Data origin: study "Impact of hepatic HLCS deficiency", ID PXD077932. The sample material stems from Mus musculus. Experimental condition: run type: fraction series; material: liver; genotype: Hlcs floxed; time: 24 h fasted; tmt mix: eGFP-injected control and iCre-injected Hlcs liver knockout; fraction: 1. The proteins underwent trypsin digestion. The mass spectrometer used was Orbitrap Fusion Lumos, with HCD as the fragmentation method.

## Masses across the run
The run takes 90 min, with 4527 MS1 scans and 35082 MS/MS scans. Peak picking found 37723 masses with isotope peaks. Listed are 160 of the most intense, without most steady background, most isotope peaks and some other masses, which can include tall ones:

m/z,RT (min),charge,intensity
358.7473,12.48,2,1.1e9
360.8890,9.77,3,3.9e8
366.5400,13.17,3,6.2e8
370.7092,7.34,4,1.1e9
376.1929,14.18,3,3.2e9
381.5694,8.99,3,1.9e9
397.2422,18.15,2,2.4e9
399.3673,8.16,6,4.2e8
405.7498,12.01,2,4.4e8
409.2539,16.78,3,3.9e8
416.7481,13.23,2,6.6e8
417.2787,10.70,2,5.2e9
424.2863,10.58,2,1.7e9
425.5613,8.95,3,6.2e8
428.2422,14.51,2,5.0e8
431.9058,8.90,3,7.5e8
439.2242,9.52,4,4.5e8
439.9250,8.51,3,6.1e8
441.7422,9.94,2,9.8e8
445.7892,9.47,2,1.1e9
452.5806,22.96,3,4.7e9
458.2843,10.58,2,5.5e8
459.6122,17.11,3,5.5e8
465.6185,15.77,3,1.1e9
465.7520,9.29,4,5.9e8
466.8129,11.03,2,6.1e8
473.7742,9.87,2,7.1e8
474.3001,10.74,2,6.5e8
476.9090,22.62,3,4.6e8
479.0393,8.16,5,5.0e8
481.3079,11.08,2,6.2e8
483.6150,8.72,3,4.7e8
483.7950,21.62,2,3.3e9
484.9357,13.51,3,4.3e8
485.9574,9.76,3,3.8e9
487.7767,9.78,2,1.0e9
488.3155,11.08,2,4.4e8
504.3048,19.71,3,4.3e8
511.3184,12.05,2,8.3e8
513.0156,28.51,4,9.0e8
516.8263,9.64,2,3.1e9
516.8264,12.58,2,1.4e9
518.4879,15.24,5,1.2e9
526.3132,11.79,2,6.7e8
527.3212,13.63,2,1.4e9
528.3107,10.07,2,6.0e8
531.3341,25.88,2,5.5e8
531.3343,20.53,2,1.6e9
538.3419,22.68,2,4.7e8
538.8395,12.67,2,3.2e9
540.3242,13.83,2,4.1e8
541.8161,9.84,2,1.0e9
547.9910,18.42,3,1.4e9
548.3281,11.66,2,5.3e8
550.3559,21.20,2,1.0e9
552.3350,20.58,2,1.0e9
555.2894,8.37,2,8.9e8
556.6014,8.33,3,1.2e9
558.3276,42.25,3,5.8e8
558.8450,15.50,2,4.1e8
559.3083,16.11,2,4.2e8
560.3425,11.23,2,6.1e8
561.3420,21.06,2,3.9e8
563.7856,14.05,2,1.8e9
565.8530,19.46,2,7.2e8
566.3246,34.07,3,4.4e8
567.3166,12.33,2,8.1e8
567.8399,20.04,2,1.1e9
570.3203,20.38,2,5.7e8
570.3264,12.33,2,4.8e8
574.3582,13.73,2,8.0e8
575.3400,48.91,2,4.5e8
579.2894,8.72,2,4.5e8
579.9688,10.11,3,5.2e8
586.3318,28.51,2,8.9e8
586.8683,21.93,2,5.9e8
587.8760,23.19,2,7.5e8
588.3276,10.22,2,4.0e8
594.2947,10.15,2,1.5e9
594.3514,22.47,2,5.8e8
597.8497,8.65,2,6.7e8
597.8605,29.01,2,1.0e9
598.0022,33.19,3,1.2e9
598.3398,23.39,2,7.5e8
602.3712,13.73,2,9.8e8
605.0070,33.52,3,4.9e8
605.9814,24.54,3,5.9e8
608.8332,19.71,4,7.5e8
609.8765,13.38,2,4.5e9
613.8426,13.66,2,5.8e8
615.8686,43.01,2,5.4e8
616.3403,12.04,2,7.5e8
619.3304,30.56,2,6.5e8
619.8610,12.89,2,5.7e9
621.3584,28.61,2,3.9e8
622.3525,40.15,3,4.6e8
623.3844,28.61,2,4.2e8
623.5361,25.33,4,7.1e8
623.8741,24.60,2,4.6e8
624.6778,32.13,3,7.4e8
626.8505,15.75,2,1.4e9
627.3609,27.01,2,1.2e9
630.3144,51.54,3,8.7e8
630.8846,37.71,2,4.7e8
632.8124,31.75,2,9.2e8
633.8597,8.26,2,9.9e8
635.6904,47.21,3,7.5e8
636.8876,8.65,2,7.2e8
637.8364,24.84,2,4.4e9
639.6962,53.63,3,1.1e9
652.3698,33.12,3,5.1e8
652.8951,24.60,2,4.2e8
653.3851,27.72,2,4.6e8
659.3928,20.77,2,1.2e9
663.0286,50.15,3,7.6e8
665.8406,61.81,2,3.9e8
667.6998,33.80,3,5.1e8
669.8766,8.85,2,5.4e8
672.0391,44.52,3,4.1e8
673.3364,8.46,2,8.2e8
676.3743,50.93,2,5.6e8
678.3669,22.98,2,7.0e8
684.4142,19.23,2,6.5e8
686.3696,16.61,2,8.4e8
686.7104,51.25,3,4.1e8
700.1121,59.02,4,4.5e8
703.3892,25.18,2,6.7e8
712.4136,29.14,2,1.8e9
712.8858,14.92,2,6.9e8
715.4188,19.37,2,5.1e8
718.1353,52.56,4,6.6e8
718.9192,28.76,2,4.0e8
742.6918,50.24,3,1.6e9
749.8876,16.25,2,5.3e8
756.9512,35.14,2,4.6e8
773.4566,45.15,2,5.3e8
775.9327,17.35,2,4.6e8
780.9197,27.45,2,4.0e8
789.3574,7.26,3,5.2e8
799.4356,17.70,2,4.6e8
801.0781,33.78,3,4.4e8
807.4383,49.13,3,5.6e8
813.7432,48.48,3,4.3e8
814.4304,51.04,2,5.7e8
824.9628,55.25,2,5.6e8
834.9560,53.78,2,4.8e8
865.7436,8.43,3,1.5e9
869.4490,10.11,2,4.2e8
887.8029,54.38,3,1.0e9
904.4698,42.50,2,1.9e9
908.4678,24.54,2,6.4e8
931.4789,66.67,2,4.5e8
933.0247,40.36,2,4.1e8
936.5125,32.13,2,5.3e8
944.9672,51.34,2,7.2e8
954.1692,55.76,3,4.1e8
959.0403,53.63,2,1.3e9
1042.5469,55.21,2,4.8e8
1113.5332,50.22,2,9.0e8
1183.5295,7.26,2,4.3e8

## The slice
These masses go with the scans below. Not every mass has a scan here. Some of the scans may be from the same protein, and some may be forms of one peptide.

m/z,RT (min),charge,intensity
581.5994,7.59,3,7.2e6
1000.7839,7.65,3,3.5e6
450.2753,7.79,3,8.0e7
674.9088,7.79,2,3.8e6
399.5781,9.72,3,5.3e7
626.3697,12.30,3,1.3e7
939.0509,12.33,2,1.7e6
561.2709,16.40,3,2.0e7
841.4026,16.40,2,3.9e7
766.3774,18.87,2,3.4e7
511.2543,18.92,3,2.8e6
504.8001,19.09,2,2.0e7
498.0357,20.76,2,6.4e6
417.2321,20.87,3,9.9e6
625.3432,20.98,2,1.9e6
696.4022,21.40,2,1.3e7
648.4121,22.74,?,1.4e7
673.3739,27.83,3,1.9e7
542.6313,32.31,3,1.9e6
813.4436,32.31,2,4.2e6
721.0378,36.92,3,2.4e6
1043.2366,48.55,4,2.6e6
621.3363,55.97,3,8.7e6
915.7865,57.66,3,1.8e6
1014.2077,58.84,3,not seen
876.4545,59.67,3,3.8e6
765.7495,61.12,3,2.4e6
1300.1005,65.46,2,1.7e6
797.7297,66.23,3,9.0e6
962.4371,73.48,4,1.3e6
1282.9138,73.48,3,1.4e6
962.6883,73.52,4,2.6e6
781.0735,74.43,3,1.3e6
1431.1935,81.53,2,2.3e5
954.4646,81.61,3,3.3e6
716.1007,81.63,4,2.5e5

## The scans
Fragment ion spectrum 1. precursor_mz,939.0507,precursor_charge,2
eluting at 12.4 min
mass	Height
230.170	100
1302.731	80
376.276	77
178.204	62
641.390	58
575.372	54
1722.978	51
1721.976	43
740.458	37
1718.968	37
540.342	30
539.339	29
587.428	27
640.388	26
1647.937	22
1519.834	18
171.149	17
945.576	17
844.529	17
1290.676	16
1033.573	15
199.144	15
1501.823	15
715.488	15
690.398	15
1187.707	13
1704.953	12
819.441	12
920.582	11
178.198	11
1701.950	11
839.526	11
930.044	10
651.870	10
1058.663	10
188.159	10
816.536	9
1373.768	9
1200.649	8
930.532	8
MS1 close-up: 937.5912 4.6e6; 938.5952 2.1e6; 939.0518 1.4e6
Fragment annotation:
- intact tag, 230.170
- y1, 376.276
- y3, 575.372
- b1, 587.428
- b7²⁺, 651.870
- y4, 690.398
- b2, 715.488
- a3, 816.536
- y5, 819.441
- b3, 844.529
- precursor-H2O²⁺, 930.044
- precursor-NH3²⁺, 930.532
- b4, 945.576
- y7, 1033.573
- b5, 1058.663
- b6, 1187.707
- y9, 1290.676
- b7, 1302.731
- b8, 1373.768
- b9, 1501.823
Ranked matches:
- [+229.1629]-K[+229.1629]QETIEDAQK[+229.1629] - secure
Protein: Caspase-8 (Casp8, O89110)

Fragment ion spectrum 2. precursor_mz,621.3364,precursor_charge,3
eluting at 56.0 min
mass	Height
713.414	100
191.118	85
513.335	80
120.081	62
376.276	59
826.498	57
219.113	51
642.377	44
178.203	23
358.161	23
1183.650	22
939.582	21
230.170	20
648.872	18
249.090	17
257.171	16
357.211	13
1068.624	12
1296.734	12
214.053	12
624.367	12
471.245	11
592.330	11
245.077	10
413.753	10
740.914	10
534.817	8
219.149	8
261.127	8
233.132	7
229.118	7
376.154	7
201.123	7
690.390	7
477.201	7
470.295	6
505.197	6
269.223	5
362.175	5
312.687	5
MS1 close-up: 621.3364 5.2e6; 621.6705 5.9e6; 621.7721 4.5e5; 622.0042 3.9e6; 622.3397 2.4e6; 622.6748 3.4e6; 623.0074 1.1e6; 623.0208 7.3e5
Fragment annotation:
- imm. F, 120.081
- a2, 191.118
- int. VT, 201.123
- b2, 219.113
- int. LD, 229.118
- intact tag, 230.170
- int. M[+15.9949]L-CO, 233.132
- int. DE, 245.077
- int. TM[+15.9949], 249.090
- y2²⁺, 257.171
- int. M[+15.9949]L, 261.127
- y3-H2O²⁺, 312.687
- y4²⁺, 357.211
- int. LDE, 358.161
- int. TM[+15.9949]L, 362.175
- int. M[+15.9949]LD, 376.154
- y1, 376.276
- y5²⁺, 413.753
- y6²⁺, 470.295
- int. LDEL, 471.245
- int. TM[+15.9949]LD, 477.201
- int. M[+15.9949]LDE, 505.197
- y2, 513.335
- y7²⁺, 534.817
- y8²⁺, 592.330
- y3-H2O, 624.367
- y3, 642.377
- y9²⁺, 648.872
- y4, 713.414
- y5, 826.498
- y6, 939.582
- y7, 1068.624
- y8, 1183.650
- y9, 1296.734
Ranked matches:
- AFVTM[+15.9949]LDELLAEHK[+229.1629] - secure
Protein: Cytochrome P450 (Cyp2d22, Q9JKY7)

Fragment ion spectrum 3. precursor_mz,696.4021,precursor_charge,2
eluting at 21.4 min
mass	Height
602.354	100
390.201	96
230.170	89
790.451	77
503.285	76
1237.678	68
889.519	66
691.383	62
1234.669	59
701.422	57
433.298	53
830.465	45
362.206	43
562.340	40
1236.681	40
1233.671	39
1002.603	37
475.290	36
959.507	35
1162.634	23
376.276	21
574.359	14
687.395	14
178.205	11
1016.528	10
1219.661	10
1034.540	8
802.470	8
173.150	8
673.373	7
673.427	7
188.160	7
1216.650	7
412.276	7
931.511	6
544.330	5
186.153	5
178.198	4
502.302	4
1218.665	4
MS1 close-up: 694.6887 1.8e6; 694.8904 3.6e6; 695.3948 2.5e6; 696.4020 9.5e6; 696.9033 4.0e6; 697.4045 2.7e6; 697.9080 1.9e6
Fragment annotation:
- intact tag, 230.170
- a1, 362.206
- y1, 376.276
- b1, 390.201
- y2, 433.298
- a2, 475.290
- b2, 503.285
- y3-H2O, 544.330
- y3, 562.340
- a3, 574.359
- b3, 602.354
- y4-H2O, 673.373
- a4, 673.427
- precursor-H2O²⁺, 687.395
- y4, 691.383
- b4, 701.422
- y5, 790.451
- a5, 802.470
- b5, 830.465
- y6, 889.519
- a6, 931.511
- b6, 959.507
- y7, 1002.603
- b7, 1016.528
Ranked matches:
- [+229.1629]-C[+57.0215]IVVEEGK[+229.1629] - secure
Protein: Destrin (Dstn, Q9R0P5)

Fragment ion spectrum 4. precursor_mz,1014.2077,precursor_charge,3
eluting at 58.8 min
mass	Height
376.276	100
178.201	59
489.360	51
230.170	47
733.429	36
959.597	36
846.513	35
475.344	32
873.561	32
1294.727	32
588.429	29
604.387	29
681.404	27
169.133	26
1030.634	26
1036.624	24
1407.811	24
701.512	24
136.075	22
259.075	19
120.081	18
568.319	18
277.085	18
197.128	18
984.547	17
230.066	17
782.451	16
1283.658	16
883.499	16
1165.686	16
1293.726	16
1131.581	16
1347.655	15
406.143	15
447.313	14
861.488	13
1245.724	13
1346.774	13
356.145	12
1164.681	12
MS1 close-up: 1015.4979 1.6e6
Fragment annotation:
- imm. F, 120.081
- intact tag, 230.170
- y1, 376.276
- y2, 489.360
- b6, 568.319
- y3, 604.387
- b7, 681.404
- y4, 733.429
- b8, 782.451
- y5, 846.513
- b9, 883.499
- y6, 959.597
- b10, 984.547
- y7, 1030.634
- b11, 1131.581
- y9, 1245.724
- b13-CH4SO, 1283.658
- y10, 1346.774
- b13, 1347.655
Ranked matches:
- RGPTGVITTTM[+15.9949]TDSFLTSQALLEDLK[+229.1629] - secure
Protein: NADPH:adrenodoxin oxidoreductase, mitochondrial (Fdxr, Q61578)

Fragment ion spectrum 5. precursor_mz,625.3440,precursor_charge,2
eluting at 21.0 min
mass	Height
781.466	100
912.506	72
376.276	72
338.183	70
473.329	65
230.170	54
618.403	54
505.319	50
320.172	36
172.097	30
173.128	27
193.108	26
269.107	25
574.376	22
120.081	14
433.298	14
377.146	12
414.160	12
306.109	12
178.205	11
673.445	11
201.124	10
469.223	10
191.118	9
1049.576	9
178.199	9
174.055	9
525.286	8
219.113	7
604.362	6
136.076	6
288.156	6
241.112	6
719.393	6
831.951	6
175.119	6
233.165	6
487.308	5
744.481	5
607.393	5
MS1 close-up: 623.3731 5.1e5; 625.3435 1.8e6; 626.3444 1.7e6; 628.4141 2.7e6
Fragment annotation:
- imm. Y, 136.076
- a2, 173.128
- b2, 201.124
- intact tag, 230.170
- int. HM-CO, 241.112
- int. HM, 269.107
- b3-H2O, 320.172
- b3, 338.183
- y1, 376.276
- b4, 469.223
- y2-H2O, 487.308
- y2, 505.319
- y6²⁺, 525.286
- y3, 618.403
- y4, 781.466
- y5, 912.506
Ranked matches:
- SLHMYLEK[+229.1629] - secure
Protein: Enoyl-CoA delta isomerase 1, mitochondrial (Eci1, P42125)

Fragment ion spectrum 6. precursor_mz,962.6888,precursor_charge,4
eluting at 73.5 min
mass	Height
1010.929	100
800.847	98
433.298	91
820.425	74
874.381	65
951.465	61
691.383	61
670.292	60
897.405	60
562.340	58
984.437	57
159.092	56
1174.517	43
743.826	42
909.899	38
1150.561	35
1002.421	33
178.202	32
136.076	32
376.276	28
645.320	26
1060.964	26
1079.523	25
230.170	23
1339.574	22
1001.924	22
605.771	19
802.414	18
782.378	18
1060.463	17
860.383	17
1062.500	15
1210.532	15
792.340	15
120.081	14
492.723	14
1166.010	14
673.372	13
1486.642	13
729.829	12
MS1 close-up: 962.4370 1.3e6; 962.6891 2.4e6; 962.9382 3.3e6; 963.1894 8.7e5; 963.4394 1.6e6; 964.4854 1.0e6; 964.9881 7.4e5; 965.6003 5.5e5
Fragment annotation:
- imm. F, 120.081
- imm. Y, 136.076
- imm. W, 159.092
- intact tag, 230.170
- y1, 376.276
- y2, 433.298
- b6²⁺, 492.723
- y3, 562.340
- b8²⁺, 605.771
- b3, 645.320
- b9²⁺, 670.292
- y4-H2O, 673.372
- y4, 691.383
- b10²⁺, 743.826
- b4, 782.378
- b11-NH3²⁺, 792.340
- b11²⁺, 800.847
- y5-H2O, 802.414
- y5, 820.425
- b12²⁺, 874.381
- b5, 897.405
- b13²⁺, 909.899
- y6, 951.465
- b6, 984.437
- b15-H2O²⁺, 1001.924
- b15-NH3²⁺, 1002.421
- b15²⁺, 1010.929
- b16²⁺, 1060.463
- b16²⁺ 13C, 1060.964
- y7-NH3, 1062.500
- y7, 1079.523
- y8, 1150.561
- b18-NH3²⁺, 1166.010
- b18²⁺, 1174.517
- b8, 1210.532
- b9, 1339.574
- b10, 1486.642
Ranked matches:
- [+229.1629]-WNDHDSPEEFNFASDVLDYWAQMEEEGK[+229.1629] as its M+1 isotope - secure
Protein: Acyl-coenzyme A synthetase ACSM1, mitochondrial (Acsm1, Q91VA0)

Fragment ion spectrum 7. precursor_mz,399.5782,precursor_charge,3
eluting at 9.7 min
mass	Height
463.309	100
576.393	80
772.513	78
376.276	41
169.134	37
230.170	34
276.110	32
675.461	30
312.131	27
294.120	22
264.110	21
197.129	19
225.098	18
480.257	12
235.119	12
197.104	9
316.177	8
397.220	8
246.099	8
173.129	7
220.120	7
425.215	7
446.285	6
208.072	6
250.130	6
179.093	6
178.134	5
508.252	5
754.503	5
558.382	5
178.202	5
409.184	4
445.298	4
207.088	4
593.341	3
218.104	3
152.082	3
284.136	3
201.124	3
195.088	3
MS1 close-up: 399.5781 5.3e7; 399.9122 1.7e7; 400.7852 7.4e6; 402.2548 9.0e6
Fragment annotation:
- int. PV-CO, 169.134
- a2, 173.129
- int. SH-CO, 197.104
- int. PV, 197.129
- b2, 201.124
- int. SH-H2O, 207.088
- int. SH, 225.098
- intact tag, 230.170
- int. HP, 235.119
- int. SSH-H2O, 294.120
- int. SSH, 312.131
- y1, 376.276
- a4, 397.220
- int. SSHP, 409.184
- b4, 425.215
- y2-H2O, 445.298
- y2-NH3, 446.285
- y2, 463.309
- y3-H2O, 558.382
- y3, 576.393
- y4, 675.461
- y5-H2O, 754.503
- y5, 772.513
Ranked matches:
- LSSHPVLSK[+229.1629] - secure
Protein: Sorting nexin-5 (Snx5, Q9D8U8)

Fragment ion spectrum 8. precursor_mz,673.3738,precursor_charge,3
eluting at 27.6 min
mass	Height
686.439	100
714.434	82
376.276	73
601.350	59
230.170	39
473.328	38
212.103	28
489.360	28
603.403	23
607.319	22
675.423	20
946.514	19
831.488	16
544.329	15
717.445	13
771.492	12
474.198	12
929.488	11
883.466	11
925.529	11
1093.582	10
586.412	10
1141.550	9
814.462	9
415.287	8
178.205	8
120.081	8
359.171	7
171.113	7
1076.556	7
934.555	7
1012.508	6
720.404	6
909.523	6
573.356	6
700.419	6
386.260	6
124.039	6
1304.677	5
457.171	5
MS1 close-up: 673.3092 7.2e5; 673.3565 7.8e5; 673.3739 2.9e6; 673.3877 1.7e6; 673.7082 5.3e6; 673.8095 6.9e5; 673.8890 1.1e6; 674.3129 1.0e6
Fragment annotation:
- imm. F, 120.081
- int. GL, 171.113
- int. PN, 212.103
- intact tag, 230.170
- int. PNF, 359.171
- y1, 376.276
- b2, 415.287
- int. PNFD, 474.198
- y2, 489.360
- b3, 544.329
- a4, 573.356
- b4, 601.350
- y3, 603.403
- a5, 686.439
- y4-NH3, 700.419
- b5, 714.434
- y4, 717.445
- y5-NH3, 814.462
- y5, 831.488
- b7, 925.529
- y6-NH3, 929.488
- y6, 946.514
- y7-NH3, 1076.556
- y7, 1093.582
- y9, 1304.677
Ranked matches:
- [+229.1629]-KGEGLPNFDNNNIK[+229.1629] - uncertain
- K[+229.1629]GEGLPNFDNNNIK[+229.1629] - uncertain
The fragments leave the site open.
Protein: DnaJ homolog subfamily B member 11 (Dnajb11, Q99KV1)

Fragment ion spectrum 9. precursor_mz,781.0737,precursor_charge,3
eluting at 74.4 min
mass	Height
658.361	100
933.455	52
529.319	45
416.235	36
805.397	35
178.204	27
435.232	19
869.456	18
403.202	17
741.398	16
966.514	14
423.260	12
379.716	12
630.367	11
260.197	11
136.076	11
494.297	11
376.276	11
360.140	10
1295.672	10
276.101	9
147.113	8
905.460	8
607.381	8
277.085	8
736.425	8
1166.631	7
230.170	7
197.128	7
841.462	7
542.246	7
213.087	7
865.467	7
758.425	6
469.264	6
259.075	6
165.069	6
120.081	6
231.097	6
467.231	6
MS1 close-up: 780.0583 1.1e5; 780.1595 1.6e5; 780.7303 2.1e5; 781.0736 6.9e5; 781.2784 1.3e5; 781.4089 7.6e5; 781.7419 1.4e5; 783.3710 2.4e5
Fragment annotation:
- imm. F, 120.081
- a8, 905.460
- b8, 933.455
- y9, 1166.631
- y10, 1295.672
Ranked matches:
- VC[+57.0215]DQVFALIENLTHQIRER - uncertain
Protein: Inositol hexakisphosphate and diphosphoinositol-pentakisphosphate kinase 1 (Ppip5k1, A2ARP1), if the peptide is right

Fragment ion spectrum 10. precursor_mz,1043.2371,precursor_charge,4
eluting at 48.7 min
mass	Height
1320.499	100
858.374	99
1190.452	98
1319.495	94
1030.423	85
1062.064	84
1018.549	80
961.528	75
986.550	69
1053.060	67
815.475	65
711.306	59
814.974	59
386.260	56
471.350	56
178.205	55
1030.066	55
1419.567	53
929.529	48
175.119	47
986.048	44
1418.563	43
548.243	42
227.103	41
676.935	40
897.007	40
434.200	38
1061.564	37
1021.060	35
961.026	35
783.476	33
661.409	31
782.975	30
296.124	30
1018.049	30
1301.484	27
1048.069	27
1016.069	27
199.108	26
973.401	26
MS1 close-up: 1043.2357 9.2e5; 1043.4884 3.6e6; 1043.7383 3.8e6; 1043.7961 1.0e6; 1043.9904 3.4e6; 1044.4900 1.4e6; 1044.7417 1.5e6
Fragment annotation:
- y1, 175.119
- int. PT, 199.108
- int. PE, 227.103
- y4, 434.200
- b2, 471.350
- y5, 548.243
- b10²⁺, 676.935
- y6, 711.306
- b12²⁺, 814.974
- b12²⁺ 13C, 815.475
- y7, 858.374
- b14²⁺, 961.026
- b14²⁺ 13C, 961.528
- y8, 973.401
- b15²⁺, 1018.049
- y9, 1030.423
- b16-NH3²⁺, 1053.060
- b16²⁺, 1061.564
- b16²⁺ 13C, 1062.064
- y10, 1190.452
- y11-H2O, 1301.484
- y11, 1319.495
- y11 13C, 1320.499
- y12, 1418.563
- y12 13C, 1419.567
Ranked matches:
- IK[+229.1629]PTRPLGLFM[+15.9949]EYENSPESTSEVEC[+57.0215]GDFYNSGDR - probable
Protein: Acyl-coenzyme A synthetase ACSM1, mitochondrial (Acsm1, Q91VA0)

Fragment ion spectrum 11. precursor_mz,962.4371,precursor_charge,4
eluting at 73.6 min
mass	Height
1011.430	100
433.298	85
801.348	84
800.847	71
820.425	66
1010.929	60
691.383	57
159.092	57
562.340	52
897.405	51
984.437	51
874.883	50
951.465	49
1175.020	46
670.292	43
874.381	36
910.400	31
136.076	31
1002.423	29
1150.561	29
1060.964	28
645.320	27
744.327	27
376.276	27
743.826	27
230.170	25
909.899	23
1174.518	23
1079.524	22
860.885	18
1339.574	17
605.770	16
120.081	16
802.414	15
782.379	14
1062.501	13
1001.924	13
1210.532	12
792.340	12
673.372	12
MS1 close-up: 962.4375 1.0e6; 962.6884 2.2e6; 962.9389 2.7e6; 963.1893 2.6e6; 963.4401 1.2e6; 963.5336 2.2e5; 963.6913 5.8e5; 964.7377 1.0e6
Fragment annotation:
- imm. F, 120.081
- imm. Y, 136.076
- imm. W, 159.092
- intact tag, 230.170
- y1, 376.276
- y2, 433.298
- y3, 562.340
- b8²⁺, 605.770
- b3, 645.320
- b9²⁺, 670.292
- y4-H2O, 673.372
- y4, 691.383
- b10²⁺, 743.826
- b10²⁺ 13C, 744.327
- b4, 782.379
- b11-NH3²⁺, 792.340
- b11²⁺, 800.847
- b11²⁺ 13C, 801.348
- y5-H2O, 802.414
- y5, 820.425
- b12²⁺, 874.381
- b12²⁺ 13C, 874.883
- b5, 897.405
- b13²⁺, 909.899
- b13²⁺ 13C, 910.400
- y6, 951.465
- b6, 984.437
- b15-H2O²⁺, 1001.924
- b15-NH3²⁺, 1002.423
- b15²⁺, 1010.929
- b15²⁺ 13C, 1011.430
- y7-NH3, 1062.501
- y7, 1079.524
- y8, 1150.561
- b18²⁺, 1174.518
- b18²⁺ 13C, 1175.020
- b8, 1210.532
- b9, 1339.574
Ranked matches:
- [+229.1629]-WNDHDSPEEFNFASDVLDYWAQMEEEGK[+229.1629] - secure
Protein: Acyl-coenzyme A synthetase ACSM1, mitochondrial (Acsm1, Q91VA0)

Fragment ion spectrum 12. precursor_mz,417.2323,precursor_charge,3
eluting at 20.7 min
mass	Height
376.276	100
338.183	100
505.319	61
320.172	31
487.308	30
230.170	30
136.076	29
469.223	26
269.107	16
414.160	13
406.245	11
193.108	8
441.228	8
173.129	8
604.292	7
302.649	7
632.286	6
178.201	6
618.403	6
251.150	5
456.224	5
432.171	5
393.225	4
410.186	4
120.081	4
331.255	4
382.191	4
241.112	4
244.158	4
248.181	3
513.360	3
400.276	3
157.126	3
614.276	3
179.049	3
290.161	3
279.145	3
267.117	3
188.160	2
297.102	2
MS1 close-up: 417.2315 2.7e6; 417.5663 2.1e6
The same neutral mass as scan 5, at another charge and at about the same time. Shared peaks include scan 5's b3, b4, y1, y2 and y3.
Fragment annotation:
- imm. Y, 136.076
- a2, 173.129
- intact tag, 230.170
- int. HM-CO, 241.112
- y2-H2O²⁺, 244.158
- int. LH, 251.150
- int. HM, 269.107
- b3-H2O, 320.172
- b3, 338.183
- y1, 376.276
- int. LHM, 382.191
- int. HMY, 432.171
- a4, 441.228
- b4, 469.223
- y2-H2O, 487.308
- y2, 505.319
- a5, 604.292
- b5-H2O, 614.276
- y3, 618.403
- b5, 632.286
Ranked matches:
- SLHMYLEK[+229.1629] - secure
Protein: Enoyl-CoA delta isomerase 1, mitochondrial (Eci1, P42125)

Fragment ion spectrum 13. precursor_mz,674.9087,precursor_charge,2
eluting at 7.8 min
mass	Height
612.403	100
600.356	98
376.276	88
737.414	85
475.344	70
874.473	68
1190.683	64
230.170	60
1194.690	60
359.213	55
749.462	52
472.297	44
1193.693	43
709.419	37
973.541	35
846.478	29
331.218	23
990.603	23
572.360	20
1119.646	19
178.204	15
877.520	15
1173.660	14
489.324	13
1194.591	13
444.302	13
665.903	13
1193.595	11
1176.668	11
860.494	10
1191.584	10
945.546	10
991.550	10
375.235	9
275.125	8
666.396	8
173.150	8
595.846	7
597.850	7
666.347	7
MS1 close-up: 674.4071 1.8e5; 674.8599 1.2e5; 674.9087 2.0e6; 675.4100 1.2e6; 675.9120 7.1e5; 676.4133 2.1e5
Fragment annotation:
- intact tag, 230.170
- int. HH, 275.125
- a1, 331.218
- b1, 359.213
- y4²⁺, 375.235
- y1, 376.276
- a2, 444.302
- b2, 472.297
- y2, 475.344
- a3, 572.360
- b3, 600.356
- y3, 612.403
- precursor-H2O²⁺, 665.903
- precursor-NH3²⁺, 666.396
- a4, 709.419
- b4, 737.414
- y4, 749.462
- a5, 846.478
- y5-NH3, 860.494
- b5, 874.473
- y5, 877.520
- a6, 945.546
- b6, 973.541
- y6, 990.603
Ranked matches:
- [+229.1629]-ELQHHVK[+229.1629] - secure
Protein: Acyl-coenzyme A synthetase ACSM1, mitochondrial (Acsm1, Q91VA0)

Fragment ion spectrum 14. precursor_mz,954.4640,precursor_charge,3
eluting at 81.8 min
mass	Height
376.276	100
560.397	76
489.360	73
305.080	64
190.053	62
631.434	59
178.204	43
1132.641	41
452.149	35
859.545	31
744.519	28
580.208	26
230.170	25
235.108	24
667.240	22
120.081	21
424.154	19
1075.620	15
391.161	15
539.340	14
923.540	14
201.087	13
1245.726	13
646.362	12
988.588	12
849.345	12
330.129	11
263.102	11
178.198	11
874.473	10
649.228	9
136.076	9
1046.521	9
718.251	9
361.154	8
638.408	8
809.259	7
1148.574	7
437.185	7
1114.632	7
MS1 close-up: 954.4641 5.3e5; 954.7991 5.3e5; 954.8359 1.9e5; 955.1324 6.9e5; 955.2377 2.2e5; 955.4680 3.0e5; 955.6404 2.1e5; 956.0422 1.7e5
Fragment annotation:
- imm. F, 120.081
- imm. Y, 136.076
- b1, 190.053
- int. AE, 201.087
- intact tag, 230.170
- int. YA, 235.108
- int. DF, 263.102
- b2, 305.080
- int. AEE, 330.129
- int. SC[+57.0215]L, 361.154
- y1, 376.276
- int. DFQ, 391.161
- a3, 424.154
- int. C[+57.0215]LY, 437.185
- b3, 452.149
- y2, 489.360
- y3, 560.397
- b4, 580.208
- y4, 631.434
- b5-H2O, 649.228
- b5, 667.240
- y5, 744.519
- b6-H2O, 809.259
- y6, 859.545
- y7, 988.588
- y8, 1075.620
- y9-H2O, 1114.632
- y9, 1132.641
- y10, 1245.726
Ranked matches:
- [+42.0106]-M[+15.9949]DFQSC[+57.0215]LYAIAEELGSEDLAALK[+229.1629] - secure
Protein: Caspase-8 (Casp8, O89110)

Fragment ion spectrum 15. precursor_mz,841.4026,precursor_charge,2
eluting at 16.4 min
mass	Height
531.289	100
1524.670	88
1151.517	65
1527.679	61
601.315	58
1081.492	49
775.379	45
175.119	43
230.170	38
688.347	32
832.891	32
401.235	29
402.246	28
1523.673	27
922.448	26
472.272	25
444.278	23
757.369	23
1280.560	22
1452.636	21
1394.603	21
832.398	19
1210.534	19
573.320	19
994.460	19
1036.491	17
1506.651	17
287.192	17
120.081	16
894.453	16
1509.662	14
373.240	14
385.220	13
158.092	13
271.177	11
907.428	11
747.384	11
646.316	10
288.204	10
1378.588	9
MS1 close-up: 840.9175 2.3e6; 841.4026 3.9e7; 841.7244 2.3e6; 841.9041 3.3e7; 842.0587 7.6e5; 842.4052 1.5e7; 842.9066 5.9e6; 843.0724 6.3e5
Fragment annotation:
- imm. F, 120.081
- y1-NH3, 158.092
- y1, 175.119
- intact tag, 230.170
- y2-NH3, 271.177
- b1, 287.192
- y2, 288.204
- a2, 373.240
- y3-NH3, 385.220
- b2, 401.235
- y3, 402.246
- a3, 444.278
- b3, 472.272
- y4, 531.289
- a4, 573.320
- b4, 601.315
- y5, 646.316
- b5, 688.347
- a6, 747.384
- b6-H2O, 757.369
- b6, 775.379
- precursor-H2O²⁺, 832.398
- precursor-NH3²⁺, 832.891
- a7, 894.453
- y7, 907.428
- b7, 922.448
- y8, 994.460
- b8, 1036.491
- y9, 1081.492
- b9, 1151.517
- y10, 1210.534
- b10, 1280.560
- y12-NH3, 1378.588
- b11, 1394.603
Ranked matches:
- [+229.1629]-GNAESSFNDENLR - secure
Protein: Cytochrome P450 2D10 (Cyp2d10, P24456)

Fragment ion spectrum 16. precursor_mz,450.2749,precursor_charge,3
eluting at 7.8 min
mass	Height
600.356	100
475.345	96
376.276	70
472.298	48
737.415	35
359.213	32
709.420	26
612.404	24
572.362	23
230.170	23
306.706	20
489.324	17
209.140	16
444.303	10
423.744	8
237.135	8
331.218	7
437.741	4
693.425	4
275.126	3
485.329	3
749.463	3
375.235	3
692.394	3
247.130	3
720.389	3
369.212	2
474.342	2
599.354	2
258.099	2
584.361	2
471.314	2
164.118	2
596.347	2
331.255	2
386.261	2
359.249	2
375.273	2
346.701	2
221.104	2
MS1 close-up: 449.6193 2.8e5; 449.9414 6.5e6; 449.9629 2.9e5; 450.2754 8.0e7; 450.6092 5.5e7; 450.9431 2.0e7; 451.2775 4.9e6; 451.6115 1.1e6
The same neutral mass as scan 13, at another charge and at about the same time. Recurring here: scan 13's b2, b3, b4, y1, y2, y3, y4 and y4²⁺.
Fragment annotation:
- int. HV-CO, 209.140
- intact tag, 230.170
- int. HV, 237.135
- int. HH-CO, 247.130
- int. HH, 275.126
- y3²⁺, 306.706
- a1, 331.218
- b1, 359.213
- y1-NH3, 359.249
- b4²⁺, 369.212
- y4²⁺, 375.235
- y1, 376.276
- b5²⁺, 437.741
- a2, 444.303
- b2, 472.298
- y2, 475.345
- a3, 572.362
- b3, 600.356
- y3, 612.404
- a4, 709.420
- b4-NH3, 720.389
- b4, 737.415
- y4, 749.463
Ranked matches:
- [+229.1629]-ELQHHVK[+229.1629] - secure
Protein: Acyl-coenzyme A synthetase ACSM1, mitochondrial (Acsm1, Q91VA0)

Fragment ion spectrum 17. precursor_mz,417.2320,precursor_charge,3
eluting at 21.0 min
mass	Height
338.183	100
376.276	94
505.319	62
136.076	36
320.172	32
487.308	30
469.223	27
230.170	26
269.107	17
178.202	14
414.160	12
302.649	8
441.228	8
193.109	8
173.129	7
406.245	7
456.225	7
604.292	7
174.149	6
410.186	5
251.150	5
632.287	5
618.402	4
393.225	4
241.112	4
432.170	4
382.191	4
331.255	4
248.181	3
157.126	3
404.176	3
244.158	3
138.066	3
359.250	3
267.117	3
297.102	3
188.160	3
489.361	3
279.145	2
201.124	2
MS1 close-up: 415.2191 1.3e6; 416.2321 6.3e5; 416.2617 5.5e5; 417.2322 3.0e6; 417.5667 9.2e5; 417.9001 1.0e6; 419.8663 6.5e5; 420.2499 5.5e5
Same neutral mass as scan 5, at another charge and at about the same time. Shared peaks include that scan's b2, b3, b4, y1, y2 and y3.
Fragment annotation:
- imm. Y, 136.076
- a2, 173.129
- b2, 201.124
- intact tag, 230.170
- int. HM-CO, 241.112
- y2-H2O²⁺, 244.158
- int. LH, 251.150
- int. HM, 269.107
- b3-H2O, 320.172
- b3, 338.183
- y1-NH3, 359.250
- y1, 376.276
- int. LHM, 382.191
- int. HMY, 432.170
- a4, 441.228
- b4, 469.223
- y2-H2O, 487.308
- y2, 505.319
- a5, 604.292
- y3, 618.402
- b5, 632.287
Ranked matches:
- SLHMYLEK[+229.1629] - secure
Protein: Enoyl-CoA delta isomerase 1, mitochondrial (Eci1, P42125)

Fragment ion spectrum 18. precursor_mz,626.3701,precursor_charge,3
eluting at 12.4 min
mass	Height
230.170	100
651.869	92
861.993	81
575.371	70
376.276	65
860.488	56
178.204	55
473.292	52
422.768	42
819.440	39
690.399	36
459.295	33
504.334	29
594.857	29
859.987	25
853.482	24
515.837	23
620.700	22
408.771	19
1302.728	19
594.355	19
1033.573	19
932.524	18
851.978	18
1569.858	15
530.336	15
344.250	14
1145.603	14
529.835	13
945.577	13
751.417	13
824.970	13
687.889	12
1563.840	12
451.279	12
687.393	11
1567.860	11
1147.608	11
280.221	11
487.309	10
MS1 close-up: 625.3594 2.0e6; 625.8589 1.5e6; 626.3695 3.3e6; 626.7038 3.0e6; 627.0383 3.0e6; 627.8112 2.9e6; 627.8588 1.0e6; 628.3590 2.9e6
Same neutral mass as scan 1, in a different charge state and at about the same time. Shared peaks include that scan's b4, b7, b7²⁺, y1, y3, y4, y5 and y7.
Fragment annotation:
- intact tag, 230.170
- y1, 376.276
- b3²⁺, 422.768
- b4²⁺, 473.292
- y2-NH3, 487.309
- y2, 504.334
- b5²⁺, 529.835
- b5²⁺ 13C, 530.336
- y3, 575.371
- b6²⁺, 594.355
- precursor-NH3³⁺, 620.700
- b7²⁺, 651.869
- b8²⁺, 687.393
- b8²⁺ 13C, 687.889
- y4, 690.399
- b9²⁺, 751.417
- y5, 819.440
- y6, 932.524
- b4, 945.577
- y7, 1033.573
- b7, 1302.728
Ranked matches:
- [+229.1629]-K[+229.1629]QETIEDAQK[+229.1629] - secure
Protein: Caspase-8 (Casp8, O89110)

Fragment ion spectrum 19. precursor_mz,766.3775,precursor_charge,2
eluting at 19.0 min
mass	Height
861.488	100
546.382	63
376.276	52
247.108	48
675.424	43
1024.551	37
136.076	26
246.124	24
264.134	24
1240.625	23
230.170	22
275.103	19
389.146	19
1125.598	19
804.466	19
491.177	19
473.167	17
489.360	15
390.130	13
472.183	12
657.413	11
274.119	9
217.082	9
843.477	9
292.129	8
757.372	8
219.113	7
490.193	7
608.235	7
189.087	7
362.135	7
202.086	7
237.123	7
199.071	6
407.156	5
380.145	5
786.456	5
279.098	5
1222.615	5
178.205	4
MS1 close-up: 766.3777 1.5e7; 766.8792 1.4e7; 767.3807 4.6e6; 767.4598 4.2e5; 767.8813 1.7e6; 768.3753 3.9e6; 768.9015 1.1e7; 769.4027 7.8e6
Fragment annotation:
- imm. Y, 136.076
- int. DT-CO, 189.087
- int. DT-H2O, 199.071
- int. DT, 217.082
- intact tag, 230.170
- a2, 264.134
- b2-H2O, 274.119
- b2-NH3, 275.103
- int. YD, 279.098
- b2, 292.129
- int. YDT-H2O, 362.135
- y1, 376.276
- int. YDT, 380.145
- b3-H2O, 389.146
- b3-NH3, 390.130
- b3, 407.156
- y2, 489.360
- b4-H2O, 490.193
- b4-NH3, 491.177
- y3, 546.382
- y4-H2O, 657.413
- y4, 675.424
- precursor-H2O²⁺, 757.372
- y5-H2O, 786.456
- y5, 804.466
- y6-H2O, 843.477
- y6, 861.488
- y7, 1024.551
- y8, 1125.598
- y9-H2O, 1222.615
- y9, 1240.625
Ranked matches:
- QYDTYGEEGLK[+229.1629] - secure
Protein: DnaJ homolog subfamily B member 11 (Dnajb11, Q99KV1)

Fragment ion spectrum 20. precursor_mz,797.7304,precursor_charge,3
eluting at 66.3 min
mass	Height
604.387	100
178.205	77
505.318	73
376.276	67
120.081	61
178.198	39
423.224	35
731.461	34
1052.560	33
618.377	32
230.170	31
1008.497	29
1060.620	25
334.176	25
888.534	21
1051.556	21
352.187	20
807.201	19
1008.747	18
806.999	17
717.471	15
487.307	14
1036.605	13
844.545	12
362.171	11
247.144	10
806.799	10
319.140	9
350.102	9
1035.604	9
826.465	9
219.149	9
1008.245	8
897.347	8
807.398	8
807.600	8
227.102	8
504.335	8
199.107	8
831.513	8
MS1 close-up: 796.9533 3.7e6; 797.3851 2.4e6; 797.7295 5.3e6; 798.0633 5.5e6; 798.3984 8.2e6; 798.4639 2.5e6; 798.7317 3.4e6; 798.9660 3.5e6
Fragment annotation:
- imm. F, 120.081
- intact tag, 230.170
- int. FGN, 319.140
- int. SM[+15.9949]D, 350.102
- int. FVD, 362.171
- y1, 376.276
- y2-H2O, 487.307
- y2, 505.318
- y3, 604.387
- y4, 717.471
- y5, 831.513
- y6, 888.534
- y7, 1035.604
Ranked matches:
- VNSM[+15.9949]DFGEFVDVFGNIVEK[+229.1629] - probable
Protein: 2-oxo-4-hydroxy-4-carboxy-5-ureidoimidazoline decarboxylase (Urad, Q283N4)

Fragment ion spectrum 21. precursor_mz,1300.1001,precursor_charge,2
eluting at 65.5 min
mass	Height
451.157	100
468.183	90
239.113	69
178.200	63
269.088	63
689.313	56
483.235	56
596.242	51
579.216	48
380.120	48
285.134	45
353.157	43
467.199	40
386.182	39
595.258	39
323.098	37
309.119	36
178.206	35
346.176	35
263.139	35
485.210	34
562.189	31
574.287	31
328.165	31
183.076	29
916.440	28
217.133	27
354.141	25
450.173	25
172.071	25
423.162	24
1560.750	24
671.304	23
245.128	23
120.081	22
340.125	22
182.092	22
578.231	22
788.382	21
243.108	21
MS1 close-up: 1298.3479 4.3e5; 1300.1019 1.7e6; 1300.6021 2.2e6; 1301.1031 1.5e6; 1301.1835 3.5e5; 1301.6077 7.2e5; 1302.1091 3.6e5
Fragment annotation: none made
Ranked matches: no confident match

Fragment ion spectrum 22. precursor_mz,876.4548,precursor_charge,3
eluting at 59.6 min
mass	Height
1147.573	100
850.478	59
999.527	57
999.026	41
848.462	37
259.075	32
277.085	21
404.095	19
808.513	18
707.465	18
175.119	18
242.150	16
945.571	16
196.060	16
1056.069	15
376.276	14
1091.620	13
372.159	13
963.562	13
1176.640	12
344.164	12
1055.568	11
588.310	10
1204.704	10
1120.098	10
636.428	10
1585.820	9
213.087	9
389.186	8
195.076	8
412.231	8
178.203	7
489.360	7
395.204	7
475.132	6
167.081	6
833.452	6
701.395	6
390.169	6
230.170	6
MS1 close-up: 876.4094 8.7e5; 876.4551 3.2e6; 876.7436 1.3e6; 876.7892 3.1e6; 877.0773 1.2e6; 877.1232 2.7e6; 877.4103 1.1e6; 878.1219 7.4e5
Fragment annotation:
- y1, 175.119
- b2-CH4SO, 213.087
- int. IQ, 242.150
- b2-H2O, 259.075
- b2, 277.085
- b3-H2O, 372.159
- int. M[+15.9949]IQ, 389.186
- b3, 390.169
- int. PGTR, 412.231
- y5, 588.310
- y6, 701.395
- y7, 848.462
- y18²⁺, 999.026
- y18²⁺ 13C, 999.527
- y19²⁺, 1055.568
- y19²⁺ 13C, 1056.069
- y10, 1147.573
- y14, 1585.820
Ranked matches:
- EM[+15.9949]IQLPGTRPILDPSDFLGLQDR - probable
Protein: NADPH:adrenodoxin oxidoreductase, mitochondrial (Fdxr, Q61578)

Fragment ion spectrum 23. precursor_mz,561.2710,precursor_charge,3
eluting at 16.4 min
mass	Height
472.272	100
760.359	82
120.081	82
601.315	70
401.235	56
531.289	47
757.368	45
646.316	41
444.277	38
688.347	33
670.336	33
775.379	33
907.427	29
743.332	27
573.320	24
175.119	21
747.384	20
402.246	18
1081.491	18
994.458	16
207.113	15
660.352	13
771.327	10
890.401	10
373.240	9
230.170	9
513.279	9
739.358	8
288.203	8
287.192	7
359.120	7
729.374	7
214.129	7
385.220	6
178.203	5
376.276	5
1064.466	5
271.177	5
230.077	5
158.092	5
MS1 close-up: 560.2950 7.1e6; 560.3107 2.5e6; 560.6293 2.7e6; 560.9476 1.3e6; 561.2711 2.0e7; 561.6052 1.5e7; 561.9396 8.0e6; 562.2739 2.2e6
The same neutral mass as scan 15, in a different charge state and at about the same time. Shared peaks include scan 15's y1, y2, y3, y4, y5, y7, y8 and y9.
Fragment annotation:
- imm. F, 120.081
- y1-NH3, 158.092
- y1, 175.119
- int. ND, 230.077
- intact tag, 230.170
- y2-NH3, 271.177
- b1, 287.192
- y2, 288.203
- int. NDE, 359.120
- a2, 373.240
- y3-NH3, 385.220
- b2, 401.235
- y3, 402.246
- a3, 444.277
- b3, 472.272
- y4-H2O, 513.279
- y4, 531.289
- a4, 573.320
- b4, 601.315
- y5, 646.316
- a5, 660.352
- b5-H2O, 670.336
- b5, 688.347
- y6-NH3, 743.332
- a6, 747.384
- b6-H2O, 757.368
- y6, 760.359
- b6, 775.379
- y7-NH3, 890.401
- y7, 907.427
- y8, 994.458
- y9-NH3, 1064.466
- y9, 1081.491
Ranked matches:
- [+229.1629]-GNAESSFNDENLR - secure
Protein: Cytochrome P450 2D10 (Cyp2d10, P24456)

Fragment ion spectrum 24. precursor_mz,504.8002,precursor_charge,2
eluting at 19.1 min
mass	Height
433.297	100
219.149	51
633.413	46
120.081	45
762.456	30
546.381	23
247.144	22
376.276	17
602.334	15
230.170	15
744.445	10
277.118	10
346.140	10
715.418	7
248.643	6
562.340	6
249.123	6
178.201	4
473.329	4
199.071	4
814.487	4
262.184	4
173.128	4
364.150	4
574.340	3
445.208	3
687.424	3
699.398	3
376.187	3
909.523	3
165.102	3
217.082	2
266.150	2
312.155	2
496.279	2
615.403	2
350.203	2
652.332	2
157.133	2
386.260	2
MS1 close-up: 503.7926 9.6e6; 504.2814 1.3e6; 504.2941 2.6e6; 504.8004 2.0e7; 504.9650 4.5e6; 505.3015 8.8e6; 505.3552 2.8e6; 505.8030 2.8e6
Fragment annotation:
- imm. F, 120.081
- int. ES-H2O, 199.071
- int. ES, 217.082
- a2, 219.149
- intact tag, 230.170
- b2, 247.144
- int. FE-CO, 249.123
- int. FE, 277.118
- int. FES-H2O, 346.140
- int. FES, 364.150
- b3, 376.187
- y1, 376.276
- y2, 433.297
- b4-H2O, 445.208
- y3, 546.381
- y4-H2O, 615.403
- y4, 633.413
- y5-H2O, 744.445
- y5, 762.456
- y6, 909.523
Ranked matches:
- VFESIGK[+229.1629] - secure
Protein: Prohibitin 1 (Phb1, P67778)

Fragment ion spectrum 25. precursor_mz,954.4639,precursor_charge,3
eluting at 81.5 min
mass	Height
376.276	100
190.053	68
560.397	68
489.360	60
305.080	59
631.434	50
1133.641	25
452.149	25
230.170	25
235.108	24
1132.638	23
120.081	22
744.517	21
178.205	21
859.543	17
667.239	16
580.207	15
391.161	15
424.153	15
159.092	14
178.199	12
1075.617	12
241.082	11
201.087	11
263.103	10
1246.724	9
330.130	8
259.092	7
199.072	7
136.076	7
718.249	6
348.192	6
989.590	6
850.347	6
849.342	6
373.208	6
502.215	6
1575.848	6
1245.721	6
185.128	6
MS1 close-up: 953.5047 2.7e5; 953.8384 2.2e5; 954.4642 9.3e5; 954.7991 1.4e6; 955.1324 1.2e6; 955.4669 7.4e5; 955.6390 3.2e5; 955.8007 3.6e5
The same precursor as scan 14 and at about the same time. The peaks in common include scan 14's y2, y3, y4, y5, y6, y8, y9 and y10.
Fragment annotation:
- imm. F, 120.081
- imm. Y, 136.076
- int. AI, 185.128
- b1, 190.053
- int. AE, 201.087
- intact tag, 230.170
- int. YA, 235.108
- b2-CH4SO, 241.082
- int. EE, 259.092
- int. DF, 263.103
- b2, 305.080
- int. AEE, 330.130
- int. LYA, 348.192
- y1, 376.276
- int. DFQ, 391.161
- a3, 424.153
- b3, 452.149
- y2, 489.360
- y3, 560.397
- b4, 580.207
- y4, 631.434
- b5, 667.239
- y5, 744.517
- y6, 859.543
- y8, 1075.617
- y9, 1132.638
- y9 13C, 1133.641
- y10, 1245.721
Ranked matches:
- [+42.0106]-M[+15.9949]DFQSC[+57.0215]LYAIAEELGSEDLAALK[+229.1629] - secure
Protein: Caspase-8 (Casp8, O89110)

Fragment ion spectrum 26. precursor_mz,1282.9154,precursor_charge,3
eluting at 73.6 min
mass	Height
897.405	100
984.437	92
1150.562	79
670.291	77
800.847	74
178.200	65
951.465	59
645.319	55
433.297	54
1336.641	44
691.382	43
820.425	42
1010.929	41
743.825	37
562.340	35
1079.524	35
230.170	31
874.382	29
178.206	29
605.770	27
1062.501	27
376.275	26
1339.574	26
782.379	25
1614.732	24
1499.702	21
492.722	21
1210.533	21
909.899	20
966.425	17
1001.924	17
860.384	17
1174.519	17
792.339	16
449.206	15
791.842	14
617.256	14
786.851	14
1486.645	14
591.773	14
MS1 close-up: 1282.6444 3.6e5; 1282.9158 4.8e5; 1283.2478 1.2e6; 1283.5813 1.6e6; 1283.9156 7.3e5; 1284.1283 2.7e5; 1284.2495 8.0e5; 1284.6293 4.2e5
The same neutral mass as scan 11, at another charge and at about the same time. The peaks in common include scan 11's y1, y2, y3, y4, y5, y6, y7 and y8.
Fragment annotation:
- intact tag, 230.170
- y1, 376.275
- y2, 433.297
- b5²⁺, 449.206
- b6²⁺, 492.722
- y3, 562.340
- b8²⁺, 605.770
- int. PEEFN, 617.256
- b3, 645.319
- b9²⁺, 670.291
- y4, 691.382
- b10²⁺, 743.825
- b4, 782.379
- b11-H2O²⁺, 791.842
- b11-NH3²⁺, 792.339
- b11²⁺, 800.847
- y5, 820.425
- b12²⁺, 874.382
- b5, 897.405
- b13²⁺, 909.899
- y6, 951.465
- b6-H2O, 966.425
- b6, 984.437
- b15-H2O²⁺, 1001.924
- b15²⁺, 1010.929
- y7-NH3, 1062.501
- y7, 1079.524
- y8, 1150.562
- b18²⁺, 1174.519
- b8, 1210.533
- y9, 1336.641
- b9, 1339.574
- b10, 1486.645
- y10, 1499.702
- y11, 1614.732
Ranked matches:
- [+229.1629]-WNDHDSPEEFNFASDVLDYWAQMEEEGK[+229.1629] - secure
Protein: Acyl-coenzyme A synthetase ACSM1, mitochondrial (Acsm1, Q91VA0)

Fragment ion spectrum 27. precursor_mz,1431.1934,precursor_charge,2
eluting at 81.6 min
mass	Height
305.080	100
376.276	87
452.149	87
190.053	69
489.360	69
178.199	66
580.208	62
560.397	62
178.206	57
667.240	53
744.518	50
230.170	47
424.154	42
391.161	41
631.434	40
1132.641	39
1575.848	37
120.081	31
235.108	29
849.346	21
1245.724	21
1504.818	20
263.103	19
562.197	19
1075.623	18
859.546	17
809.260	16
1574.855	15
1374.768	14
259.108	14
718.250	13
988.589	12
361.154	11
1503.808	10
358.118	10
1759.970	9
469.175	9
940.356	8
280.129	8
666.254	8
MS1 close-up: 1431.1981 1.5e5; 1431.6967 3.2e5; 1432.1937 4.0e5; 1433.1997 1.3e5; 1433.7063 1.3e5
The same neutral mass as scan 14, in a different charge state and at about the same time. The peaks in common include that scan's y3, y4, y5, y6, y7, y8, y9 and y10.
Fragment annotation:
- imm. F, 120.081
- b1, 190.053
- intact tag, 230.170
- int. YA, 235.108
- int. DF, 263.103
- b2, 305.080
- int. SC[+57.0215]L, 361.154
- y1, 376.276
- int. DFQ, 391.161
- a3, 424.154
- b3, 452.149
- y2, 489.360
- y3, 560.397
- b4-H2O, 562.197
- b4, 580.208
- y4, 631.434
- b5, 667.240
- y5, 744.518
- b6-H2O, 809.260
- y6, 859.546
- b7, 940.356
- y7, 988.589
- y8, 1075.623
- y9, 1132.641
- y10, 1245.724
- y11, 1374.768
- y12, 1503.808
- y13, 1574.855
Ranked matches:
- [+42.0106]-M[+15.9949]DFQSC[+57.0215]LYAIAEELGSEDLAALK[+229.1629] - secure
Protein: Caspase-8 (Casp8, O89110)

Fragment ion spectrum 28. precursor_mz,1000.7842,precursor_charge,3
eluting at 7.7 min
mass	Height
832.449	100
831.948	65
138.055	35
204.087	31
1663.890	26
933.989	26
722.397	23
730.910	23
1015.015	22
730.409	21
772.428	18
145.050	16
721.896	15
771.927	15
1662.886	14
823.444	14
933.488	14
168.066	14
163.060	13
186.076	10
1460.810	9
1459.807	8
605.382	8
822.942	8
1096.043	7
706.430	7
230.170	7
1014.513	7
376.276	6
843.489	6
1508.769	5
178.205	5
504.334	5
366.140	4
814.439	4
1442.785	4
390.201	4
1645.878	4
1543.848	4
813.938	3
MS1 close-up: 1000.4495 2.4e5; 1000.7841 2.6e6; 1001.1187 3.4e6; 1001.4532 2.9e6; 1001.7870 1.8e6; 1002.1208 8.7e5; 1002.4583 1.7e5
Fragment annotation:
- ox HexNAc fragment, 138.055
- ox HexNAc-2H2O, 168.066
- ox HexNAc-H2O, 186.076
- ox HexNAc, 204.087
- intact tag, 230.170
- ox HexHexNAc, 366.140
- y1, 376.276
- b1, 390.201
- y2, 504.334
- y3, 605.382
- y4, 706.430
- Y0²⁺, 730.409
- Y0²⁺ 13C, 730.910
- Y1²⁺, 831.948
- Y1²⁺ 13C, 832.449
- y5, 843.489
- Y2²⁺, 933.488
- Y2²⁺ 13C, 933.989
- Y3²⁺, 1014.513
- Y0, 1459.807
- Y0 13C, 1460.810
- Y1, 1662.886
- Y1 13C, 1663.890
Ranked matches:
- [+229.1629]-C[+57.0215]LN[+1540.5285]HTTQK[+229.1629] - probable
Protein: Acid ceramidase (Asah1, Q9WV54)

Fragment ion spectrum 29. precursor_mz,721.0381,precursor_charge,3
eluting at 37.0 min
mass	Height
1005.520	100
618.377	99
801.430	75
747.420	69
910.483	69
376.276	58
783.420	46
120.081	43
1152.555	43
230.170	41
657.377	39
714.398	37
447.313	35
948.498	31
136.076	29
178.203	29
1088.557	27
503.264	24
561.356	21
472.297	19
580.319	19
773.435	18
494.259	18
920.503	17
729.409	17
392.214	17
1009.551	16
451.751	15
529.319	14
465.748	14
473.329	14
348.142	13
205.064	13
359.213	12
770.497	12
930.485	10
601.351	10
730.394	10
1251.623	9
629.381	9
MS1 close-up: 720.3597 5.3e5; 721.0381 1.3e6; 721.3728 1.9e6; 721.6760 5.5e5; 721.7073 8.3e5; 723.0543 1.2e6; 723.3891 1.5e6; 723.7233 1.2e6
Fragment annotation:
- imm. F, 120.081
- imm. Y, 136.076
- int. GM[+15.9949], 205.064
- intact tag, 230.170
- b1, 359.213
- y1, 376.276
- y2, 447.313
- b2, 472.297
- b3, 529.319
- y3, 561.356
- y4-NH3, 601.351
- y4, 618.377
- a4, 629.381
- b4, 657.377
- b5, 714.398
- y5-H2O, 729.409
- y5-NH3, 730.394
- y5, 747.420
- a6, 773.435
- b6-H2O, 783.420
- b6, 801.430
- y6, 910.483
- a7, 920.503
- b7-H2O, 930.485
- b7, 948.498
- b8, 1005.520
- y7, 1009.551
- b9-CH4SO, 1088.557
- b9, 1152.555
- b10, 1251.623
Ranked matches:
- [+229.1629]-ELGQGSFGM[+15.9949]VYEGNAK[+229.1629] - secure
Protein: Insulin receptor (Insr, P15208)

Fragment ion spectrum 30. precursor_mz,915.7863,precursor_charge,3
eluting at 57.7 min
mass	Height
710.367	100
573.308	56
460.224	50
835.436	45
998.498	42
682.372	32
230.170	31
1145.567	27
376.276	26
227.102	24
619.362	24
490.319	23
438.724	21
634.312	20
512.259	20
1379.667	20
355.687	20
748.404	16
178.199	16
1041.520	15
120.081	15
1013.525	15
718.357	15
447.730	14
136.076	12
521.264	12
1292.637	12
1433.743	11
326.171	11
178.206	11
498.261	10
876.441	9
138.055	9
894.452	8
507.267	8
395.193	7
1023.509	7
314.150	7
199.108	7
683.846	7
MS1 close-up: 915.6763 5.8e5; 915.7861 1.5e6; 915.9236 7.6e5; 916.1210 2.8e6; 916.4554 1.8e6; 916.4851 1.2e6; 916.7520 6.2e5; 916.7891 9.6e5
Fragment annotation:
- imm. F, 120.081
- imm. Y, 136.076
- int. PE-CO, 199.108
- int. PE, 227.102
- intact tag, 230.170
- int. PEV, 326.171
- b4²⁺, 355.687
- y1, 376.276
- b6-H2O²⁺, 438.724
- b6²⁺, 447.730
- b2, 460.224
- y2, 490.319
- b7-H2O²⁺, 512.259
- b7²⁺, 521.264
- b3, 573.308
- y3, 619.362
- b9²⁺, 634.312
- a4, 682.372
- b10²⁺, 683.846
- b4, 710.367
- b11-H2O²⁺, 718.357
- y4, 748.404
- y5, 835.436
- b6-H2O, 876.441
- b6, 894.452
- y6, 998.498
- a7, 1013.525
- b7-H2O, 1023.509
- b7, 1041.520
- y7, 1145.567
- y8, 1292.637
- y9, 1379.667
Ranked matches:
- [+229.1629]-DDLHPSFPEVSFFYSEENK[+229.1629] - secure
Protein: Insulin receptor (Insr, P15208)

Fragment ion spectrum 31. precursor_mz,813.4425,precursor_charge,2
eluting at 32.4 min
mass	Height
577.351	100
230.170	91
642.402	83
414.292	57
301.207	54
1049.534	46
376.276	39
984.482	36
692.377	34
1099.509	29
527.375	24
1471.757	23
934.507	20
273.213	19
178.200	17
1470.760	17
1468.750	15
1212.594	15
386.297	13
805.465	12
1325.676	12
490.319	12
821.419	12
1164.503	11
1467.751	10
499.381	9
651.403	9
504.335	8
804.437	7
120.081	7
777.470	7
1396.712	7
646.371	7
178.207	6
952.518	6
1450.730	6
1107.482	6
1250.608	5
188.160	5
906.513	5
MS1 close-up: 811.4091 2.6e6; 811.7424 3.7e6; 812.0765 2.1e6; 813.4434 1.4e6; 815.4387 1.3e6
Fragment annotation:
- intact tag, 230.170
- a1, 273.213
- b1, 301.207
- y1, 376.276
- a2, 386.297
- b2, 414.292
- y2, 490.319
- a3, 499.381
- b3, 527.375
- y3, 577.351
- b4, 642.402
- y4, 692.377
- a5, 777.470
- precursor-H2O²⁺, 804.437
- b5, 805.465
- y5, 821.419
- a6, 906.513
- b6, 934.507
- y6, 984.482
- b7, 1049.534
- y7, 1099.509
- y8, 1212.594
- b9, 1250.608
- y9, 1325.676
Ranked matches:
- [+229.1629]-ALIDYEN[+0.9840]SNK[+229.1629] - secure
Protein: Sorting nexin-5 (Snx5, Q9D8U8)

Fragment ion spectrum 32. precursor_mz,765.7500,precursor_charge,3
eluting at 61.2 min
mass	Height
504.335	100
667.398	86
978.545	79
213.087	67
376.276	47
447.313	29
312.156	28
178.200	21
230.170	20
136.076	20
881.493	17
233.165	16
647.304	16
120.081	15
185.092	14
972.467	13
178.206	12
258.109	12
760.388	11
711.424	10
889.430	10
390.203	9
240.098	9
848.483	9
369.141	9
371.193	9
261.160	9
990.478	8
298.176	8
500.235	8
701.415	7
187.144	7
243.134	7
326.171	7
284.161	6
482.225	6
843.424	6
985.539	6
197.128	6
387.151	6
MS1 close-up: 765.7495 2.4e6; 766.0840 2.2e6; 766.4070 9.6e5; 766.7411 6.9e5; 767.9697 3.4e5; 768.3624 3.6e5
Fragment annotation:
- imm. F, 120.081
- imm. Y, 136.076
- int. PD-CO, 185.092
- int. PD, 213.087
- intact tag, 230.170
- a2, 233.165
- int. EQ-H2O, 240.098
- int. LE, 243.134
- int. EQ, 258.109
- b2, 261.160
- int. PDV, 312.156
- int. IPD, 326.171
- int. EQE-H2O, 369.141
- int. LEQ, 371.193
- y1, 376.276
- int. EQE, 387.151
- b3, 390.203
- y2, 447.313
- int. LEQE, 500.235
- y3, 504.335
- b5, 647.304
- y4, 667.398
- b6, 760.388
- y6, 881.493
- b7, 889.430
- b8-H2O, 972.467
- y7, 978.545
- b8, 990.478
Ranked matches:
- FLEQELETITIPDVYGAK[+229.1629] - secure
Protein: Phospholipid transfer protein (Pltp, P55065)

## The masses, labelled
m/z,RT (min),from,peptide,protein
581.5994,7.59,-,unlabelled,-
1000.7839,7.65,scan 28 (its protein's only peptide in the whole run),[+229.1629]-C[+57.0215]LN[+1540.5285]HTTQK[+229.1629],Asah1 (rests on one peptide)
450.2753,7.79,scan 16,[+229.1629]-ELQHHVK[+229.1629],Acsm1
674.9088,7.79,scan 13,[+229.1629]-ELQHHVK[+229.1629],Acsm1
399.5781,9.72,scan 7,LSSHPVLSK[+229.1629],Snx5
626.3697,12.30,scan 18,[+229.1629]-K[+229.1629]QETIEDAQK[+229.1629],Casp8
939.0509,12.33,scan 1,[+229.1629]-K[+229.1629]QETIEDAQK[+229.1629],Casp8
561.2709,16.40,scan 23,[+229.1629]-GNAESSFNDENLR,Cyp2d10
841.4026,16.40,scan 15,[+229.1629]-GNAESSFNDENLR,Cyp2d10
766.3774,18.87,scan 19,QYDTYGEEGLK[+229.1629],Dnajb11
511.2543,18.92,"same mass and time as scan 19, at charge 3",QYDTYGEEGLK[+229.1629],Dnajb11
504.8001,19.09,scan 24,VFESIGK[+229.1629],Phb1
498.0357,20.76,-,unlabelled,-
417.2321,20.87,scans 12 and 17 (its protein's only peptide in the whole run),SLHMYLEK[+229.1629],Eci1 (rests on one peptide)
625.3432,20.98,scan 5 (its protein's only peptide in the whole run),SLHMYLEK[+229.1629],Eci1 (rests on one peptide)
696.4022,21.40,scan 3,[+229.1629]-C[+57.0215]IVVEEGK[+229.1629],Dstn
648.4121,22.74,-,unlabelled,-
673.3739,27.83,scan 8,[+229.1629]-KGEGLPNFDNNNIK[+229.1629] (site uncertain),Dnajb11
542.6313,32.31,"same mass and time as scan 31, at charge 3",[+229.1629]-ALIDYEN[+0.9840]SNK[+229.1629],Snx5
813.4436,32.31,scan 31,[+229.1629]-ALIDYEN[+0.9840]SNK[+229.1629],Snx5
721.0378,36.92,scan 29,[+229.1629]-ELGQGSFGM[+15.9949]VYEGNAK[+229.1629],Insr
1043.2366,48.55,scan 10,IK[+229.1629]PTRPLGLFM[+15.9949]EYENSPESTSEVEC[+57.0215]GDFYNSGDR,Acsm1
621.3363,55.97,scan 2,AFVTM[+15.9949]LDELLAEHK[+229.1629],Cyp2d22
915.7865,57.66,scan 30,[+229.1629]-DDLHPSFPEVSFFYSEENK[+229.1629],Insr
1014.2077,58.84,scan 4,RGPTGVITTTM[+15.9949]TDSFLTSQALLEDLK[+229.1629],Fdxr
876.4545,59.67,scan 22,EM[+15.9949]IQLPGTRPILDPSDFLGLQDR,Fdxr
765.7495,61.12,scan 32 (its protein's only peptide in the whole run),FLEQELETITIPDVYGAK[+229.1629],Pltp (rests on one peptide)
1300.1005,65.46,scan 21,unlabelled,-
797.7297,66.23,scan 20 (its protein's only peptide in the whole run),VNSM[+15.9949]DFGEFVDVFGNIVEK[+229.1629],Urad (rests on one peptide)
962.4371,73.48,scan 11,[+229.1629]-WNDHDSPEEFNFASDVLDYWAQMEEEGK[+229.1629],Acsm1
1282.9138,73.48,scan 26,[+229.1629]-WNDHDSPEEFNFASDVLDYWAQMEEEGK[+229.1629],Acsm1
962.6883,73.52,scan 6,[+229.1629]-WNDHDSPEEFNFASDVLDYWAQMEEEGK[+229.1629] as its M+1 isotope,Acsm1
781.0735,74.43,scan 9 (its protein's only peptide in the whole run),VC[+57.0215]DQVFALIENLTHQIRER (uncertain),"Ppip5k1, if the peptide is right (rests on one peptide)"
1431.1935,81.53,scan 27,[+42.0106]-M[+15.9949]DFQSC[+57.0215]LYAIAEELGSEDLAALK[+229.1629],Casp8
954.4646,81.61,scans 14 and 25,[+42.0106]-M[+15.9949]DFQSC[+57.0215]LYAIAEELGSEDLAALK[+229.1629],Casp8
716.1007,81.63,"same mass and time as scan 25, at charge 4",[+42.0106]-M[+15.9949]DFQSC[+57.0215]LYAIAEELGSEDLAALK[+229.1629],Casp8

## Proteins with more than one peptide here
- Scans 1, 14, 18, 25 and 27: 2 peptides of Caspase-8 (Casp8, O89110). These scans cover residues 1-23 and 34-43 of its 480 residues.
- Scans 4 and 22: 2 peptides of NADPH:adrenodoxin oxidoreductase, mitochondrial (Fdxr, Q61578). These scans cover residues 246-268 and 404-429 of its 494 residues.
- Scans 6, 10, 11, 13, 16 and 26: 3 peptides of Acyl-coenzyme A synthetase ACSM1, mitochondrial (Acsm1, Q91VA0). These scans cover residues 36-63, 416-449 and 528-534 of its 573 residues.
- Scans 7 and 31: 2 peptides of Sorting nexin-5 (Snx5, Q9D8U8). These scans cover residues 150-158 and 315-324 of its 404 residues.
- Scans 8 and 19: 2 peptides of DnaJ homolog subfamily B member 11 (Dnajb11, Q99KV1). These scans cover residues 85-95 and 302-315 of its 358 residues.
- Scans 29 and 30: 2 peptides of Insulin receptor (Insr, P15208). These scans cover residues 1018-1033 and 1282-1300 of its 1372 residues.